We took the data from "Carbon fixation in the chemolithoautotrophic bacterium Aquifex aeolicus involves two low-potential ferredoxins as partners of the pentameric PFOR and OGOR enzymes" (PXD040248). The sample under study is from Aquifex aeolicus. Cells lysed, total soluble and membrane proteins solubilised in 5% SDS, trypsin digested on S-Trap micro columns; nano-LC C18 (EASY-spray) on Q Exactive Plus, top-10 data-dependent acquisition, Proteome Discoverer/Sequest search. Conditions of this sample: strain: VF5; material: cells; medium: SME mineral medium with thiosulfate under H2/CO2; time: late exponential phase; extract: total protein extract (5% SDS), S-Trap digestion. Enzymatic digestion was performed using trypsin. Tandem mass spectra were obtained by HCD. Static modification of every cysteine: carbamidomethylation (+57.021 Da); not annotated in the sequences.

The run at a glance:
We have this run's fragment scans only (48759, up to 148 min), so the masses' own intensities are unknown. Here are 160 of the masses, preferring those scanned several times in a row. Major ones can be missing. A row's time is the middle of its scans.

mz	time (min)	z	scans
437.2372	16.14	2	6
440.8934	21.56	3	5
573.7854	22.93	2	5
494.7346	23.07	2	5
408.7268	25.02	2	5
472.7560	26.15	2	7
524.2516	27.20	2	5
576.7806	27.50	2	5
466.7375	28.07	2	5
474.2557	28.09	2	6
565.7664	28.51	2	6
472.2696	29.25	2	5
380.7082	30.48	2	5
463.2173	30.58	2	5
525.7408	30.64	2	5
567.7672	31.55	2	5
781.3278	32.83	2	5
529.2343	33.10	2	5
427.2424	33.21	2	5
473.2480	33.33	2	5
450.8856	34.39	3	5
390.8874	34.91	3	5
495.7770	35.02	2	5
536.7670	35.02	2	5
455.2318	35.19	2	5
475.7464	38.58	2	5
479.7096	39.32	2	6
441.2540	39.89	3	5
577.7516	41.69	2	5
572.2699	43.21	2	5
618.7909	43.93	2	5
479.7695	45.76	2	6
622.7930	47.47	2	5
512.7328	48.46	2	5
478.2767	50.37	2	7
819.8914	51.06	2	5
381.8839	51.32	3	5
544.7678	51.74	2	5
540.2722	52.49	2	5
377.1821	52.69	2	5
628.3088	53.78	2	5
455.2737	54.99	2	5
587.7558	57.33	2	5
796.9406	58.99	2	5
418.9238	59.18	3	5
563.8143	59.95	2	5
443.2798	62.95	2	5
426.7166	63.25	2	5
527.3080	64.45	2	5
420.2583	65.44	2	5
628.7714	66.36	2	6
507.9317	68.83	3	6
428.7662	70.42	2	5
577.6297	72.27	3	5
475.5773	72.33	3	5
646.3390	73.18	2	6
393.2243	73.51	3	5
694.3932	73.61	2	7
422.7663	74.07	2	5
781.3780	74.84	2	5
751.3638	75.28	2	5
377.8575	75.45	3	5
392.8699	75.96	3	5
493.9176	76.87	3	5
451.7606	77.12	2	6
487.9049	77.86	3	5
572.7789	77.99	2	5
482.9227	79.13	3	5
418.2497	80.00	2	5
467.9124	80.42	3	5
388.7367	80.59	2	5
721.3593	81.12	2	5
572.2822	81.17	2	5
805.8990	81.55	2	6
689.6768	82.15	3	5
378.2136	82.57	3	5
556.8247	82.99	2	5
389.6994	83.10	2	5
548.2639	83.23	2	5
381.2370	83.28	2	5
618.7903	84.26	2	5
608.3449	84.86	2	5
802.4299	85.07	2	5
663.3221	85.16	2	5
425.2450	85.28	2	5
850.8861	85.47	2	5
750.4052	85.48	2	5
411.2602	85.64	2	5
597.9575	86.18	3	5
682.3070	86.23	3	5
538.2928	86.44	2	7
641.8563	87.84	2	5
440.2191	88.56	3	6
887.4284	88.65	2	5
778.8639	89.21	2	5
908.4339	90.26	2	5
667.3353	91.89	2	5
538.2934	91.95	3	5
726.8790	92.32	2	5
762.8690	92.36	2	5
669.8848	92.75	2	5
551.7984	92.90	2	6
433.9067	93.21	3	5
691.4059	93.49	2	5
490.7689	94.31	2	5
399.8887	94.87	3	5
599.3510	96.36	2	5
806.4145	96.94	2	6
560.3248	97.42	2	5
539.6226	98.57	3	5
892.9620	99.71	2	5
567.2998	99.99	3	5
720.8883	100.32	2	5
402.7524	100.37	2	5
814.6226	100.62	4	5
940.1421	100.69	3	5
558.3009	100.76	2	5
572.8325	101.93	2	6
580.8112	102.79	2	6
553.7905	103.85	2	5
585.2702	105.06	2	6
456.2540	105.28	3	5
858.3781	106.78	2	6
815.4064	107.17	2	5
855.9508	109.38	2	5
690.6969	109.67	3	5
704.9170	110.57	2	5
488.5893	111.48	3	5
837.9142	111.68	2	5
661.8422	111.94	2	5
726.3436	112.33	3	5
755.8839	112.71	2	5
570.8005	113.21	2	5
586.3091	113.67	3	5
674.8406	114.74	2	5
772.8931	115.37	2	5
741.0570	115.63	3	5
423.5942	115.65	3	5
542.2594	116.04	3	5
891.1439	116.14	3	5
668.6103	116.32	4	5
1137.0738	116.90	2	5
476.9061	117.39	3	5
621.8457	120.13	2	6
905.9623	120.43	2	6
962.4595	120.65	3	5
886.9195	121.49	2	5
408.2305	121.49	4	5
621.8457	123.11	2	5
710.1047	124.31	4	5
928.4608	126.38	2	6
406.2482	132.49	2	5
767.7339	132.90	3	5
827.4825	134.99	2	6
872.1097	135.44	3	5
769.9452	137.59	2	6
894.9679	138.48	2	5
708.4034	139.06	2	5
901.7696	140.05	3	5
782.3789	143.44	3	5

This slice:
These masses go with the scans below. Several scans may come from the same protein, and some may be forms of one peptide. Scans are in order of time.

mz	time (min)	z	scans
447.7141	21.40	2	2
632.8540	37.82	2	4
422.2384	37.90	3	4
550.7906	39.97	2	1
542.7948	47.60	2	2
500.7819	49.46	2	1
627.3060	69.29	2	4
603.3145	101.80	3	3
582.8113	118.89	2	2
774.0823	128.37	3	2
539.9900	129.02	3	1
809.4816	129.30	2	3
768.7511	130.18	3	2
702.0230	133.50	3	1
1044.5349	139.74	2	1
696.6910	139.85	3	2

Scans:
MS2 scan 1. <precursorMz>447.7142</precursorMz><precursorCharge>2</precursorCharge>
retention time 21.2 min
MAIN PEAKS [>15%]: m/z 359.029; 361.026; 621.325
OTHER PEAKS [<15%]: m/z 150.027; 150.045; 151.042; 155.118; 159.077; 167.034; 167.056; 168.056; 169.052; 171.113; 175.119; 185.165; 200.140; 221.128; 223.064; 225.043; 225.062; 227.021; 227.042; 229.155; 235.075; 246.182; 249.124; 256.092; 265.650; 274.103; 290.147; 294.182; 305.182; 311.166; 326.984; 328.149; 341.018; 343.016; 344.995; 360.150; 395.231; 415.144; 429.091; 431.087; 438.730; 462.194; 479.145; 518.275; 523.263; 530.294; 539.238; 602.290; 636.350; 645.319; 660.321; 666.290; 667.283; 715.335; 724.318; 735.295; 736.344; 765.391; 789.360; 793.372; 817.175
ID: TGDPETFK, probability 70%
Annotation:
294.182 → y2
395.231 → y3
621.325 → y5
311.166 → y5++
736.344 → y6
793.372 → y7
159.077 → b2
274.103 → b3
256.092 → b3-H2O

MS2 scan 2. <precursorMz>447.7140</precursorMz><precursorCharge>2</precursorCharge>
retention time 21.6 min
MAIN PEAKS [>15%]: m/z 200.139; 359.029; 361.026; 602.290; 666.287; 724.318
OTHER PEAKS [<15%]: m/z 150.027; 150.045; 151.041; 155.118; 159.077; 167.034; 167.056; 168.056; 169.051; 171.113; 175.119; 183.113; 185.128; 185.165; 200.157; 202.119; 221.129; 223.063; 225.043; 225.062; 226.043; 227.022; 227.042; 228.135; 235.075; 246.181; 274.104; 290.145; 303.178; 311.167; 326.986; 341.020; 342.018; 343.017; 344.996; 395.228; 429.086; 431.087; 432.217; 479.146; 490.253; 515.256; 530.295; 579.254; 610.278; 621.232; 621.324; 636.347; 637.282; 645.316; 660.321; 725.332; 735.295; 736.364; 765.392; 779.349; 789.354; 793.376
ID: TGDPETFK, probability 40%
Annotation:
395.228 → y3
621.324 → y5
311.167 → y5++
736.364 → y6
793.376 → y7
159.077 → b2
274.104 → b3

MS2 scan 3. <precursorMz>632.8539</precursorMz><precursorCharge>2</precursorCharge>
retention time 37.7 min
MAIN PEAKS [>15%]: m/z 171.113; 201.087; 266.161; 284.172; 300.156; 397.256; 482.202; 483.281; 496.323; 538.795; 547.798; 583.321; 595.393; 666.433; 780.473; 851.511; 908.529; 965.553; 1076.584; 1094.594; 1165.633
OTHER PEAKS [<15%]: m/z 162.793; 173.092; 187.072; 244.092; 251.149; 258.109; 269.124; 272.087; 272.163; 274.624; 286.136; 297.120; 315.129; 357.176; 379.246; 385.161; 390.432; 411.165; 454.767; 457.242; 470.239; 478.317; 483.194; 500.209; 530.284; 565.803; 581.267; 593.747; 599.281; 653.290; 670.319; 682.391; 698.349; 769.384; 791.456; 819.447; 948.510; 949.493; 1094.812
ID: VAEGGANAVVLHK, probability 99%
Annotation:
284.172 → y2
397.256 → y3
496.323 → y4
595.393 → y5
666.433 → y6
780.473 → y7
851.511 → y8
908.529 → y9
454.767 → y9++
965.553 → y10
483.281 → y10++
1094.594 → y11
547.798 → y11++
1165.633 → y12
583.321 → y12++
171.113 → b2
300.156 → b3
357.176 → b4
599.281 → b7
670.319 → b8
769.384 → b9
266.161 → y2-H2O
379.246 → y3-H2O
478.317 → y4-H2O
1076.584 → y11-H2O
538.795 → y11-H2O++
581.267 → b7-H2O
653.290 → b8-NH3
272.163 → a3
173.092 → AE-CO internal
187.072 → EG internal
201.087 → AE internal
244.092 → EGG internal
251.149 → LH internal
258.109 → AEG internal
315.129 → AEGG internal

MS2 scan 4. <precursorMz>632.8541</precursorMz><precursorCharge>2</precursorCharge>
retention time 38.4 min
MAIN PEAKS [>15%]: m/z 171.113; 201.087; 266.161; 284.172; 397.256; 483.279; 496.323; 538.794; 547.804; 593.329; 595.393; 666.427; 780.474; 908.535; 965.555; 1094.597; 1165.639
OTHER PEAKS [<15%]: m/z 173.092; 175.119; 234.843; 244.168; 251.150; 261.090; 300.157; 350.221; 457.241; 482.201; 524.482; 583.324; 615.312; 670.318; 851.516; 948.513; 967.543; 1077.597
Same precursor as scan 3. Shared peaks include that scan's y8, y9, y10, y10++, y11, y11++, y12 and y12++.
ID: VAEGGANAVVLHK, probability 99%
Annotation:
284.172 → y2
397.256 → y3
496.323 → y4
595.393 → y5
666.427 → y6
780.474 → y7
851.516 → y8
908.535 → y9
965.555 → y10
483.279 → y10++
1094.597 → y11
547.804 → y11++
1165.639 → y12
583.324 → y12++
171.113 → b2
300.157 → b3
670.318 → b8
266.161 → y2-H2O
948.513 → y10-NH3
538.794 → y11-H2O++
173.092 → AE-CO internal
201.087 → AE internal
251.150 → LH internal
350.221 → VLH internal

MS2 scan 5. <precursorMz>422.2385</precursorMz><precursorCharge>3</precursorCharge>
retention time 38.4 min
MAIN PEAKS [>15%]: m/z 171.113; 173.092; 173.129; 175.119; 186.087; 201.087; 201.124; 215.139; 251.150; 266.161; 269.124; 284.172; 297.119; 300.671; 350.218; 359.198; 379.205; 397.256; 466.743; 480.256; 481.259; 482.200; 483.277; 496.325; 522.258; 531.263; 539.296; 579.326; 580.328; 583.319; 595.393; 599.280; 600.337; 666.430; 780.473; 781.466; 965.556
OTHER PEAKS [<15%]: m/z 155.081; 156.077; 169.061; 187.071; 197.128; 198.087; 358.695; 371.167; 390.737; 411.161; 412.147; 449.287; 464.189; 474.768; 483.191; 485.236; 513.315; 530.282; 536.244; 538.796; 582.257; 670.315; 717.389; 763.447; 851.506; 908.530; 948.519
The same neutral mass as scan 4, in a different charge state and at about the same time. Recurring here: scan 4's y5, y6, y7, y8, y9, y10, y10++ and y12++.
ID: VAEGGANAVVLHK, probability 99%
Annotation:
284.172 → y2
397.256 → y3
496.325 → y4
595.393 → y5
666.430 → y6
780.473 → y7
390.737 → y7++
851.506 → y8
908.530 → y9
965.556 → y10
483.277 → y10++
583.319 → y12++
171.113 → b2
485.236 → b6
599.280 → b7
670.315 → b8
266.161 → y2-H2O
763.447 → y7-NH3
948.519 → y10-NH3
474.768 → y10-NH3++
538.796 → y11-H2O++
582.257 → b7-NH3
169.061 → EG-H2O internal
173.092 → AE-CO internal
186.087 → AN internal
187.071 → EG internal
201.087 → AE internal
251.150 → LH internal
350.218 → VLH internal
449.287 → VVLH internal
539.296 → y11-H2O++ iso1

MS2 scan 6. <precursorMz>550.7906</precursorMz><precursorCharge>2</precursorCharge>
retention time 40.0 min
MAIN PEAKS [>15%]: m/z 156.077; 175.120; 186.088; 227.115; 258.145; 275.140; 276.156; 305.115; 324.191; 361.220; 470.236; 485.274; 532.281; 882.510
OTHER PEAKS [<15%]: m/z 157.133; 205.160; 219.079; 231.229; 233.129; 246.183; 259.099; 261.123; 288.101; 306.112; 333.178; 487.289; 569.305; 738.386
ID: AM(ox)SLIVHEGK, probability 99%
Annotation:
333.178 → y3
470.236 → y4
569.305 → y5
882.510 → y8
219.079 → b2
306.112 → b3
532.281 → b5
288.101 → b3-H2O

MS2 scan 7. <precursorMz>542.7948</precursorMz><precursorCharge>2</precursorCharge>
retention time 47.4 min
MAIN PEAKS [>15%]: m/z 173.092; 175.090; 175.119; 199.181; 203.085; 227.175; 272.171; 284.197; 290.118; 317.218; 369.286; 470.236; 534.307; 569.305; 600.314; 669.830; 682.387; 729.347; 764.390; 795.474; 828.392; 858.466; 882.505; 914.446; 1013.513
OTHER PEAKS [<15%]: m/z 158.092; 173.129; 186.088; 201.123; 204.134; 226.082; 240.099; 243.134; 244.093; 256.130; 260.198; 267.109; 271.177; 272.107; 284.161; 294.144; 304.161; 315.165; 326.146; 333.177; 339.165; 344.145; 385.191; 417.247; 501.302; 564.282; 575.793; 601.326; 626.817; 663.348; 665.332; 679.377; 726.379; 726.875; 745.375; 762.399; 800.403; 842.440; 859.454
Compared with scan 6, this peptide measures about 15.99 Da lighter. Shared peaks include that scan's y3, y4, y5 and y8. Shifted by that mass: scan 6's b2 to 203.085, b3 to 290.118.
ID: AMSLIVHEGK, probability 99%
Annotation:
204.134 → y2
333.177 → y3
470.236 → y4
569.305 → y5
682.387 → y6
795.474 → y7
882.505 → y8
203.085 → b2
290.118 → b3
315.165 → y3-H2O
272.107 → b3-H2O
385.191 → b4-H2O
175.090 → a2

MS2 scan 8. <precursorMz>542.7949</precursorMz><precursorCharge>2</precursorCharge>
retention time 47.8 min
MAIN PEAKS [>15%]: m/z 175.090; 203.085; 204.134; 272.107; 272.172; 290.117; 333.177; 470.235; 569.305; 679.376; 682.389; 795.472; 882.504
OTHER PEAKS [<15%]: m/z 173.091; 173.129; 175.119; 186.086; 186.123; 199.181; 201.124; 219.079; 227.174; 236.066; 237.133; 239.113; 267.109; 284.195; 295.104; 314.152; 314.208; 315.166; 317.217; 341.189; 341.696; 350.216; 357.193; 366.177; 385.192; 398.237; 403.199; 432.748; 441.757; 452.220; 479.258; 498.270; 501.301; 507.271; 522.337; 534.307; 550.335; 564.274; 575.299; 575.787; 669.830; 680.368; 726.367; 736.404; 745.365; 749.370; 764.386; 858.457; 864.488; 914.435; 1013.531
The same precursor as scan 7 and at about the same time. The peaks in common include scan 7's b3, y2, y3, y4, y5, y6, y7 and y8.
ID: AMSLIVHEGK, probability 99%
Annotation:
204.134 → y2
333.177 → y3
470.235 → y4
569.305 → y5
682.389 → y6
341.696 → y6++
795.472 → y7
398.237 → y7++
882.504 → y8
441.757 → y8++
507.271 → y9++
203.085 → b2
290.117 → b3
403.199 → b4
186.123 → y2-H2O
315.166 → y3-H2O
452.220 → y4-H2O
864.488 → y8-H2O
432.748 → y8-H2O++
272.107 → b3-H2O
385.192 → b4-H2O
498.270 → b5-H2O
175.090 → a2
173.129 → SL-CO internal
199.181 → LI-CO internal
201.124 → SL internal
219.079 → MS internal
227.174 → LI internal
237.133 → VH internal
239.113 → HE-CO internal
267.109 → HE internal
314.208 → SLI internal
350.216 → IVH internal
366.177 → VHE internal
479.258 → IVHE internal

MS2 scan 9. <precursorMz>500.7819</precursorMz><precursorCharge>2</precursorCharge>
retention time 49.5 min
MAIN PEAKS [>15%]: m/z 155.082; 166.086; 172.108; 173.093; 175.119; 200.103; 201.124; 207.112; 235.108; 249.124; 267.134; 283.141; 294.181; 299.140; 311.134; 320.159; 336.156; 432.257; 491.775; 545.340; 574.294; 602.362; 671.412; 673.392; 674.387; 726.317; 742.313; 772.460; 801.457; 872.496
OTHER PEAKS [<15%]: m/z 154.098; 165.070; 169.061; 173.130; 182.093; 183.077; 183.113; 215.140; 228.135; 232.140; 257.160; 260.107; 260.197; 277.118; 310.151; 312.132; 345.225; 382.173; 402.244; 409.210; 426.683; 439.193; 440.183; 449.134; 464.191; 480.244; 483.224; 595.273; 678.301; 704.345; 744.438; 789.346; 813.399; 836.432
ID: QAGAAGLSIGR, probability 99%
Annotation:
175.119 → y1
232.140 → y2
345.225 → y3
432.257 → y4
545.340 → y5
602.362 → y6
673.392 → y7
744.438 → y8
801.457 → y9
872.496 → y10
200.103 → b2
182.093 → b2-H2O
183.077 → b2-NH3
310.151 → b4-H2O
311.134 → b4-NH3
382.173 → b5-NH3
439.193 → b6-NH3
172.108 → a2
491.775 → prec-H2O++

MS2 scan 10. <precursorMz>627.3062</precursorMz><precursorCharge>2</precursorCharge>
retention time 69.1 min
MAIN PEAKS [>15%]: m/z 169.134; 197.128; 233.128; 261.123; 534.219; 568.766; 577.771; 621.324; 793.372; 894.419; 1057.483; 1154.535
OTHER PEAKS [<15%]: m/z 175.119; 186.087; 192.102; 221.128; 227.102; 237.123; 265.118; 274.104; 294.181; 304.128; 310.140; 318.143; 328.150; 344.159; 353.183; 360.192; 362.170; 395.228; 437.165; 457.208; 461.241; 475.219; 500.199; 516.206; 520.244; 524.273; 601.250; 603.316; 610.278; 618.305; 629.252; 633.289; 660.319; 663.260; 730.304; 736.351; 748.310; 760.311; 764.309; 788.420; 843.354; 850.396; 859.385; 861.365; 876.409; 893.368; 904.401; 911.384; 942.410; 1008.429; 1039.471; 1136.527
ID: VPYTGDPETFK, probability 99%
Annotation:
294.181 → y2
395.228 → y3
524.273 → y4
621.324 → y5
736.351 → y6
793.372 → y7
894.419 → y8
1057.483 → y9
1154.535 → y10
577.771 → y10++
197.128 → b2
360.192 → b3
461.241 → b4
633.289 → b6
859.385 → b8
603.316 → y5-H2O
876.409 → y8-H2O
1039.471 → y9-H2O
520.244 → y9-H2O++
1136.527 → y10-H2O
568.766 → y10-H2O++
169.134 → a2
618.305 → prec-H2O++
227.102 → PE internal
233.128 → PY-CO internal
237.123 → YT-CO internal
261.123 → PY internal
265.118 → YT internal
274.104 → TGD internal
310.140 → PET-H2O internal
328.150 → PET internal
344.159 → PYT-H2O internal
362.170 → PYT internal
437.165 → YTGD internal
475.219 → PETF internal
534.219 → PYTGD internal

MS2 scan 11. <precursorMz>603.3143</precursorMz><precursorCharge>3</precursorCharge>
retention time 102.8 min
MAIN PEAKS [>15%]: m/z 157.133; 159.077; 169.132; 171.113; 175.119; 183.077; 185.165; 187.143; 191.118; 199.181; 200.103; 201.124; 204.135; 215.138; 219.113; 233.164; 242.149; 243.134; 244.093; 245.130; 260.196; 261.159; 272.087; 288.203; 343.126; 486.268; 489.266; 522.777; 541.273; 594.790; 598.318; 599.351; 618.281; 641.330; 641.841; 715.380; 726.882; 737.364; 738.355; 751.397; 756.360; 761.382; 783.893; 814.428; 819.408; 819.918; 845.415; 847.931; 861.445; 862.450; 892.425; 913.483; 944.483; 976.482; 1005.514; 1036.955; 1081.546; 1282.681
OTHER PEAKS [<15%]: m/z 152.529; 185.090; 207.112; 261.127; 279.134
ID: LGADAVSIHVNIGAEGER, probability 99%
Annotation:
175.119 → y1
618.281 → y6
845.415 → y8
944.483 → y9
1081.546 → y10
541.273 → y10++
641.330 → y12++
783.893 → y15++
819.408 → y16++
847.931 → y17++
171.113 → b2
242.149 → b3
715.380 → b15-H2O++
244.093 → GAD internal

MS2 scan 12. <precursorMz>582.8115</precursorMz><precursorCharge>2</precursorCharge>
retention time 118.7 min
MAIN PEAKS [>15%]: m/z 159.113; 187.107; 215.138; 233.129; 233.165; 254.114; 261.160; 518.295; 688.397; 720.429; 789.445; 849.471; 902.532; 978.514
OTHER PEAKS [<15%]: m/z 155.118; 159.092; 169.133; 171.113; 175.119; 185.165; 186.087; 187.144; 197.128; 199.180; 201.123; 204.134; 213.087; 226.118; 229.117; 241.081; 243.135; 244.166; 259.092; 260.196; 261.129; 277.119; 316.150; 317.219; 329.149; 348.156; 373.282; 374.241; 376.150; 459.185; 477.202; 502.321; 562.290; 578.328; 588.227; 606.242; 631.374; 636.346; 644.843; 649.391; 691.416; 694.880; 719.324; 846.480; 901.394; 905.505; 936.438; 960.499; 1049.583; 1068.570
ID: SVEEAFEILK, probability 99%
Annotation:
260.196 → y2
373.282 → y3
502.321 → y4
649.391 → y5
720.429 → y6
849.471 → y7
978.514 → y8
187.107 → b2
316.150 → b3
631.374 → y5-H2O
960.499 → y8-H2O
159.113 → a2
348.156 → EAF internal
Likely interfering peptide: LFITGIGSGLGK (2+, m/z 581.85): y2 204.134, b2 261.160, y3 317.219, b3 374.241, y6 518.295, y8 688.397, b8 789.445, y10 902.532

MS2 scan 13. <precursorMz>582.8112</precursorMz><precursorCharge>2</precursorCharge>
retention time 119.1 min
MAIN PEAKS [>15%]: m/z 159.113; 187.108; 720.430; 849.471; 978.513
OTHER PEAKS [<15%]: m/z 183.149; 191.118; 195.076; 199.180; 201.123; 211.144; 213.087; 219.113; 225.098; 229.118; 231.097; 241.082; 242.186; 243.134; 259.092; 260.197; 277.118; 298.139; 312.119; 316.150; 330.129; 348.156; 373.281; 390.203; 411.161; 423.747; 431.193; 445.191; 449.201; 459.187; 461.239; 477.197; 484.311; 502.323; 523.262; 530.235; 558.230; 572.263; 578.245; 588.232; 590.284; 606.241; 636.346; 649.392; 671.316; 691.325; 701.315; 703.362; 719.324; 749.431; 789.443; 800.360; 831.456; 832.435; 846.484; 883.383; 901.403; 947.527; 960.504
Same precursor as scan 12 and at about the same time. Recurring here: scan 12's b3, y2, y3, y4, y5, y6, y7 and y8.
ID: SVEEAFEILK, probability 99%
Annotation:
260.197 → y2
373.281 → y3
502.323 → y4
649.392 → y5
720.430 → y6
849.471 → y7
978.513 → y8
187.108 → b2
316.150 → b3
445.191 → b4
242.186 → y2-H2O
484.311 → y4-H2O
831.456 → y7-H2O
960.504 → y8-H2O
298.139 → b3-H2O
159.113 → a2
191.118 → AF-CO internal
201.123 → VE-CO internal
219.113 → AF internal
229.118 → VE internal
231.097 → EE-CO internal
241.082 → EE-H2O internal
243.134 → EI internal
259.092 → EE internal
277.118 → FE internal
312.119 → EEA-H2O internal
330.129 → EEA internal
348.156 → EAF internal
390.203 → FEI internal
461.239 → AFEI internal
477.197 → EEAF internal

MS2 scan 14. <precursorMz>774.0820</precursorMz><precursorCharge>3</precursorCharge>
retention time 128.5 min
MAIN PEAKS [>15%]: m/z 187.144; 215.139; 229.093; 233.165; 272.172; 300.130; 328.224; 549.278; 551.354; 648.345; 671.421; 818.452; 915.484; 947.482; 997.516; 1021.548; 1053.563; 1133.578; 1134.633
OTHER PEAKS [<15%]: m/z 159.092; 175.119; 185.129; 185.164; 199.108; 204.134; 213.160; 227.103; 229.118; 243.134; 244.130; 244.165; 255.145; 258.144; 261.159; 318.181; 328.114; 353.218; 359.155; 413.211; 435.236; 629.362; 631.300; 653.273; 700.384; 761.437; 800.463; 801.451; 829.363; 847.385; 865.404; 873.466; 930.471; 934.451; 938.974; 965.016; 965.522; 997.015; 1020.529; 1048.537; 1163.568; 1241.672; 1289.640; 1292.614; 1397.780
ID: TIIVPM(ox)DHGVSSGPIEGIVNIR, probability 90%
Annotation:
175.119 → y1
671.421 → y6
800.463 → y7
1397.780 → y14
947.482 → y18++
997.015 → y19++
1053.563 → y20++
215.139 → b2
328.224 → b3
915.484 → y18-CH4SO++
938.974 → y18-NH3++
965.016 → y19-CH4SO++
187.144 → a2
244.130 → GVS internal
653.273 → PM(ox)DHGV internal
965.522 → y19-CH4SO++ iso1
997.516 → y19++ iso1

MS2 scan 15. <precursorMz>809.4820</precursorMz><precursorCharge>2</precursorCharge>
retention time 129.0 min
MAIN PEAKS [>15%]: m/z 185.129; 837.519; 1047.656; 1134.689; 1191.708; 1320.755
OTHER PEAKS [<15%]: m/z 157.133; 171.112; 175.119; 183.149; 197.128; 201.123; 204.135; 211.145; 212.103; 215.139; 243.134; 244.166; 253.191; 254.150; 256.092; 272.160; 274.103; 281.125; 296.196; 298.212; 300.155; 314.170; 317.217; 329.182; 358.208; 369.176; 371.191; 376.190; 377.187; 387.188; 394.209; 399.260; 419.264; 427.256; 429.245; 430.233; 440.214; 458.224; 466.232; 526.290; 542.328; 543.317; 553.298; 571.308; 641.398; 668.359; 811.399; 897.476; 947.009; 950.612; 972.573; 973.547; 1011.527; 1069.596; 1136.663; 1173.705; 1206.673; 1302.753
ID: LAIEGSPIPVVIAGGPK, probability 99%
Annotation:
244.166 → y2
358.208 → y4
429.245 → y5
542.328 → y6
641.398 → y7
837.519 → y9
419.264 → y9++
950.612 → y10
1047.656 → y11
1134.689 → y12
1191.708 → y13
1320.755 → y14
185.129 → b2
298.212 → b3
427.256 → b4
571.308 → b6
668.359 → b7
1173.705 → y13-H2O
553.298 → b6-H2O
157.133 → a2
399.260 → a4
543.317 → a6
183.149 → PI-CO internal
197.128 → PV internal
211.145 → PI internal
212.103 → GGP internal
215.139 → IE-CO internal
243.134 → IE internal
256.092 → EGS-H2O internal
274.103 → EGS internal
296.196 → PVV internal
300.155 → IEG internal
314.170 → AIE internal
371.191 → AIEG internal
387.188 → IEGS internal

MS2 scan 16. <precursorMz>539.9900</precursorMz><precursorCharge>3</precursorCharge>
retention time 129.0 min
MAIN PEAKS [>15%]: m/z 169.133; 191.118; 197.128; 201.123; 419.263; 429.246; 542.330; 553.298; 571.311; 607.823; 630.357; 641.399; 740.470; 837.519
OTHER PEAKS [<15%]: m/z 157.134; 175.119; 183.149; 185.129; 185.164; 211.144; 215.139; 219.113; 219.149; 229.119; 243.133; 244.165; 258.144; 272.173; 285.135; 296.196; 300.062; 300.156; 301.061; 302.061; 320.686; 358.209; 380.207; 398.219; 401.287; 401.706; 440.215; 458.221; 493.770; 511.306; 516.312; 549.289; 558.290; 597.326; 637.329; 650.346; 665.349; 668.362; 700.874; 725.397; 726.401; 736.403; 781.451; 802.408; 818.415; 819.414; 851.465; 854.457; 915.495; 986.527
The same neutral mass as scan 15, in a different charge state and at about the same time. The peaks in common include that scan's b7, y2, y4, y5, y6, y7, y9 and y9++.
ID: LAIEGSPIPVVIAGGPK, probability 99%
Annotation:
244.165 → y2
358.209 → y4
429.246 → y5
542.330 → y6
641.399 → y7
740.470 → y8
837.519 → y9
419.263 → y9++
185.129 → b2
571.311 → b6
668.362 → b7
781.451 → b8
553.298 → b6-H2O
650.346 → b7-H2O
157.134 → a2
169.133 → PV-CO internal
183.149 → PI-CO internal
197.128 → PV internal
211.144 → PI internal
215.139 → IE-CO internal
243.133 → IE internal
296.196 → PVV internal
300.156 → IEG internal

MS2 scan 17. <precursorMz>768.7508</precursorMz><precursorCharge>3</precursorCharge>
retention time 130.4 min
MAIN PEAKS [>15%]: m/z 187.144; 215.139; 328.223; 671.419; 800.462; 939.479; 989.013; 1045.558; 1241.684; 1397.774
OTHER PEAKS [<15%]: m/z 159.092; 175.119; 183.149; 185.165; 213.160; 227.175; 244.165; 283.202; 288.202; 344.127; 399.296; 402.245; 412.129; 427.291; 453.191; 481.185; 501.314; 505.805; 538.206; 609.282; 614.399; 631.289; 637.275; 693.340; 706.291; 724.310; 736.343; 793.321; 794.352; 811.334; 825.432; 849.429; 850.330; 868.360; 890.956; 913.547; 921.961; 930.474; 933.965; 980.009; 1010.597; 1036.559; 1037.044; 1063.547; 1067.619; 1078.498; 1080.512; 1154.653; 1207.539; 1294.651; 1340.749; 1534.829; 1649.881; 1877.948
Against scan 14, this peptide measures about 15.99 Da lighter. Recurring here: that scan's b2, b3, y1, y6, y7 and y14. Shifted by that mass, divided by the ion's charge: scan 14's y18++ to 939.479, y19++ to 989.013, y20++ to 1045.558.
ID: TIIVPMDHGVSSGPIEGIVNIR, probability 99%
Annotation:
175.119 → y1
288.202 → y2
402.245 → y3
501.314 → y4
614.399 → y5
671.419 → y6
800.462 → y7
913.547 → y8
1010.597 → y9
505.805 → y9++
1067.619 → y10
1154.653 → y11
1241.684 → y12
1340.749 → y13
1397.774 → y14
1534.829 → y15
825.432 → y16++
890.956 → y17++
1877.948 → y18
939.479 → y18++
989.013 → y19++
1045.558 → y20++
215.139 → b2
328.223 → b3
427.291 → b4
1294.651 → b13
930.474 → y18-H2O++
980.009 → y19-H2O++
1036.559 → y20-H2O++
1037.044 → y20-NH3++
187.144 → a2
399.296 → a4
185.165 → IV-CO internal
213.160 → IV internal
227.175 → II internal
344.127 → PMD internal
481.185 → PMDH internal
538.206 → PMDHG internal
637.275 → PMDHGV internal

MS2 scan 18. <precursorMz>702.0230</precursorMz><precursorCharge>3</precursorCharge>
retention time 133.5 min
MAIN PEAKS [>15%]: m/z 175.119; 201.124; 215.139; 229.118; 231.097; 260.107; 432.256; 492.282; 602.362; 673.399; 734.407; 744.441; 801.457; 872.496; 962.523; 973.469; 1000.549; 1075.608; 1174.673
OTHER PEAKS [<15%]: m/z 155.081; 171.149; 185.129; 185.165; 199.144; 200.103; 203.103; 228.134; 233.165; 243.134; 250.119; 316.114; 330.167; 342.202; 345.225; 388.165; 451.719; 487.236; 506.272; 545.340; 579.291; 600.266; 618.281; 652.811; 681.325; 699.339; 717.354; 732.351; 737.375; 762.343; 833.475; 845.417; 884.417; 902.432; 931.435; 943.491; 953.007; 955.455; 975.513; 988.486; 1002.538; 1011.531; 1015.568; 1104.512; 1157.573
Relative to scan 9, this peptide measures about 1103.50 Da heavier. Shared peaks include that scan's y3, y4, y5, y6, y7, y8, y9 and y10.
ID: EVLEM(ox)VQGAMQAGAAGLSIGR, probability 99%
Annotation:
175.119 → y1
345.225 → y3
432.256 → y4
545.340 → y5
602.362 → y6
673.399 → y7
744.441 → y8
801.457 → y9
872.496 → y10
1000.549 → y11
229.118 → b2
342.202 → b3
618.281 → b5
717.354 → b6
845.417 → b7
902.432 → b8
973.469 → b9
1104.512 → b10
600.266 → b5-H2O
699.339 → b6-H2O
884.417 → b8-H2O
955.455 → b9-H2O
201.124 → a2
200.103 → QA internal
215.139 → LE-CO internal
228.134 → VQ internal
243.134 → LE internal
260.107 → MQ internal
388.165 → QGAM internal

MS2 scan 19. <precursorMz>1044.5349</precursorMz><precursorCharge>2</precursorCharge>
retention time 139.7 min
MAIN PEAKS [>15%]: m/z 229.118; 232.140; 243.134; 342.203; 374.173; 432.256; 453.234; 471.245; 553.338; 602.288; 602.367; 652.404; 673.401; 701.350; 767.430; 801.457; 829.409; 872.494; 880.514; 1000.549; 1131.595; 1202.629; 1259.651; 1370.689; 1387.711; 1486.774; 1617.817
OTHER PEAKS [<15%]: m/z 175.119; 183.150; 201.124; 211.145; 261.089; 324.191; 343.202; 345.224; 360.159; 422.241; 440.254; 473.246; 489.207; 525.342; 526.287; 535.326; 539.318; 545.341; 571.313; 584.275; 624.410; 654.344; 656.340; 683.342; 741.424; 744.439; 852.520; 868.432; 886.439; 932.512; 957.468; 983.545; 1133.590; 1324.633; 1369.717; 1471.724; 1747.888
Compared with scan 18, the neutral mass is about 15.99 Da lighter. Shared peaks include scan 18's y4, y5, y6, y7, y8, y9, y10 and y11. Shifted by that mass: that scan's b5 to 602.288, b6 to 701.350, b7 to 829.409, b8 to 886.439, b9 to 957.468.
ID: EVLEMVQGAMQAGAAGLSIGR, probability 99%
Annotation:
175.119 → y1
232.140 → y2
345.224 → y3
432.256 → y4
545.341 → y5
602.367 → y6
673.401 → y7
744.439 → y8
801.457 → y9
872.494 → y10
1000.549 → y11
1131.595 → y12
1202.629 → y13
1259.651 → y14
1387.711 → y15
1486.774 → y16
1617.817 → y17
229.118 → b2
342.203 → b3
471.245 → b4
602.288 → b5
701.350 → b6
829.409 → b7
886.439 → b8
957.468 → b9
1370.689 → y15-NH3
324.191 → b3-H2O
453.234 → b4-H2O
584.275 → b5-H2O
683.342 → b6-H2O
868.432 → b8-H2O
201.124 → a2
243.134 → LE internal
261.089 → EM internal
360.159 → EMV internal
374.173 → LEM internal

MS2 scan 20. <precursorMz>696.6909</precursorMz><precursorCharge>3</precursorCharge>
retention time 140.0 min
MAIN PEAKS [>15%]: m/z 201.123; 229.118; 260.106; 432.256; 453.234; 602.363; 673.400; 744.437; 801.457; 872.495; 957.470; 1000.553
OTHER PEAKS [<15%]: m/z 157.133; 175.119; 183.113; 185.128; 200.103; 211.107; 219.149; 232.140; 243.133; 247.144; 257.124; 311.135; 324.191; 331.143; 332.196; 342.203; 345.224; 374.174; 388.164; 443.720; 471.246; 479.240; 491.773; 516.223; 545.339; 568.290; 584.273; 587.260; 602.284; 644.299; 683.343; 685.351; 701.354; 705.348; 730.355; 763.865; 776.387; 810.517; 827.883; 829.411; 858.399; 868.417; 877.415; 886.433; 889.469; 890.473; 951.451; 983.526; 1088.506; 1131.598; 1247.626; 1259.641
Same neutral mass as scan 19, at another charge and at about the same time. The peaks in common include that scan's y6, y7, y8, y9, y10, y11, y12 and y14.
ID: EVLEMVQGAMQAGAAGLSIGR, probability 99%
Annotation:
175.119 → y1
232.140 → y2
345.224 → y3
432.256 → y4
545.339 → y5
602.363 → y6
673.400 → y7
744.437 → y8
801.457 → y9
872.495 → y10
1000.553 → y11
1131.598 → y12
1259.641 → y14
229.118 → b2
342.203 → b3
471.246 → b4
602.284 → b5
701.354 → b6
829.411 → b7
886.433 → b8
957.470 → b9
1088.506 → b10
983.526 → y11-NH3
491.773 → y11-H2O++
685.351 → y15-H2O++
211.107 → b2-H2O
324.191 → b3-H2O
453.234 → b4-H2O
584.273 → b5-H2O
683.343 → b6-H2O
868.417 → b8-H2O
201.123 → a2
200.103 → QA internal
243.133 → LE internal
257.124 → QGA internal
260.106 → MQ internal
331.143 → AMQ internal
374.174 → LEM internal
388.164 → QGAM internal

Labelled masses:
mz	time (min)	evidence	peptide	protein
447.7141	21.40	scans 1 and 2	TGDPETFK (uncertain)	aroA', if the peptide is right
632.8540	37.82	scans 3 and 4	VAEGGANAVVLHK	aroA'
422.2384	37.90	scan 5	VAEGGANAVVLHK	aroA'
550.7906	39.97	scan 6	AM(ox)SLIVHEGK	aroA'
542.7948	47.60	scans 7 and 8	AMSLIVHEGK	aroA'
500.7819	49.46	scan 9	QAGAAGLSIGR	aroA'
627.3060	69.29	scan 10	VPYTGDPETFK	aroA'
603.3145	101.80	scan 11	LGADAVSIHVNIGAEGER	aroA'
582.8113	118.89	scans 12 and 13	SVEEAFEILK	aroA'
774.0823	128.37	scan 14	TIIVPM(ox)DHGVSSGPIEGIVNIR	aroA'
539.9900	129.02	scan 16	LAIEGSPIPVVIAGGPK	aroA'
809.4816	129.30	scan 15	LAIEGSPIPVVIAGGPK	aroA'
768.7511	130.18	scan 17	TIIVPMDHGVSSGPIEGIVNIR	aroA'
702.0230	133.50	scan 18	EVLEM(ox)VQGAMQAGAAGLSIGR	aroA'
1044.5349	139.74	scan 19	EVLEMVQGAMQAGAAGLSIGR	aroA'
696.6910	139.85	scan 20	EVLEMVQGAMQAGAAGLSIGR	aroA'

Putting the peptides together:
- Scans 3, 4, 5, 6, 7, 8, 9, 10, 11, 12, 13, 14, 15, 16, 17, 18, 19 and 20: 9 peptides of 2-amino-3,7-dideoxy-D-threo-hept-6-ulosonate synthase (aroA', O67506). These scans cover residues 20-41, 47-59, 104-121, 178-205, 211-231 and 245-264 of its 264 residues. Scans 1 and 2 may belong here too.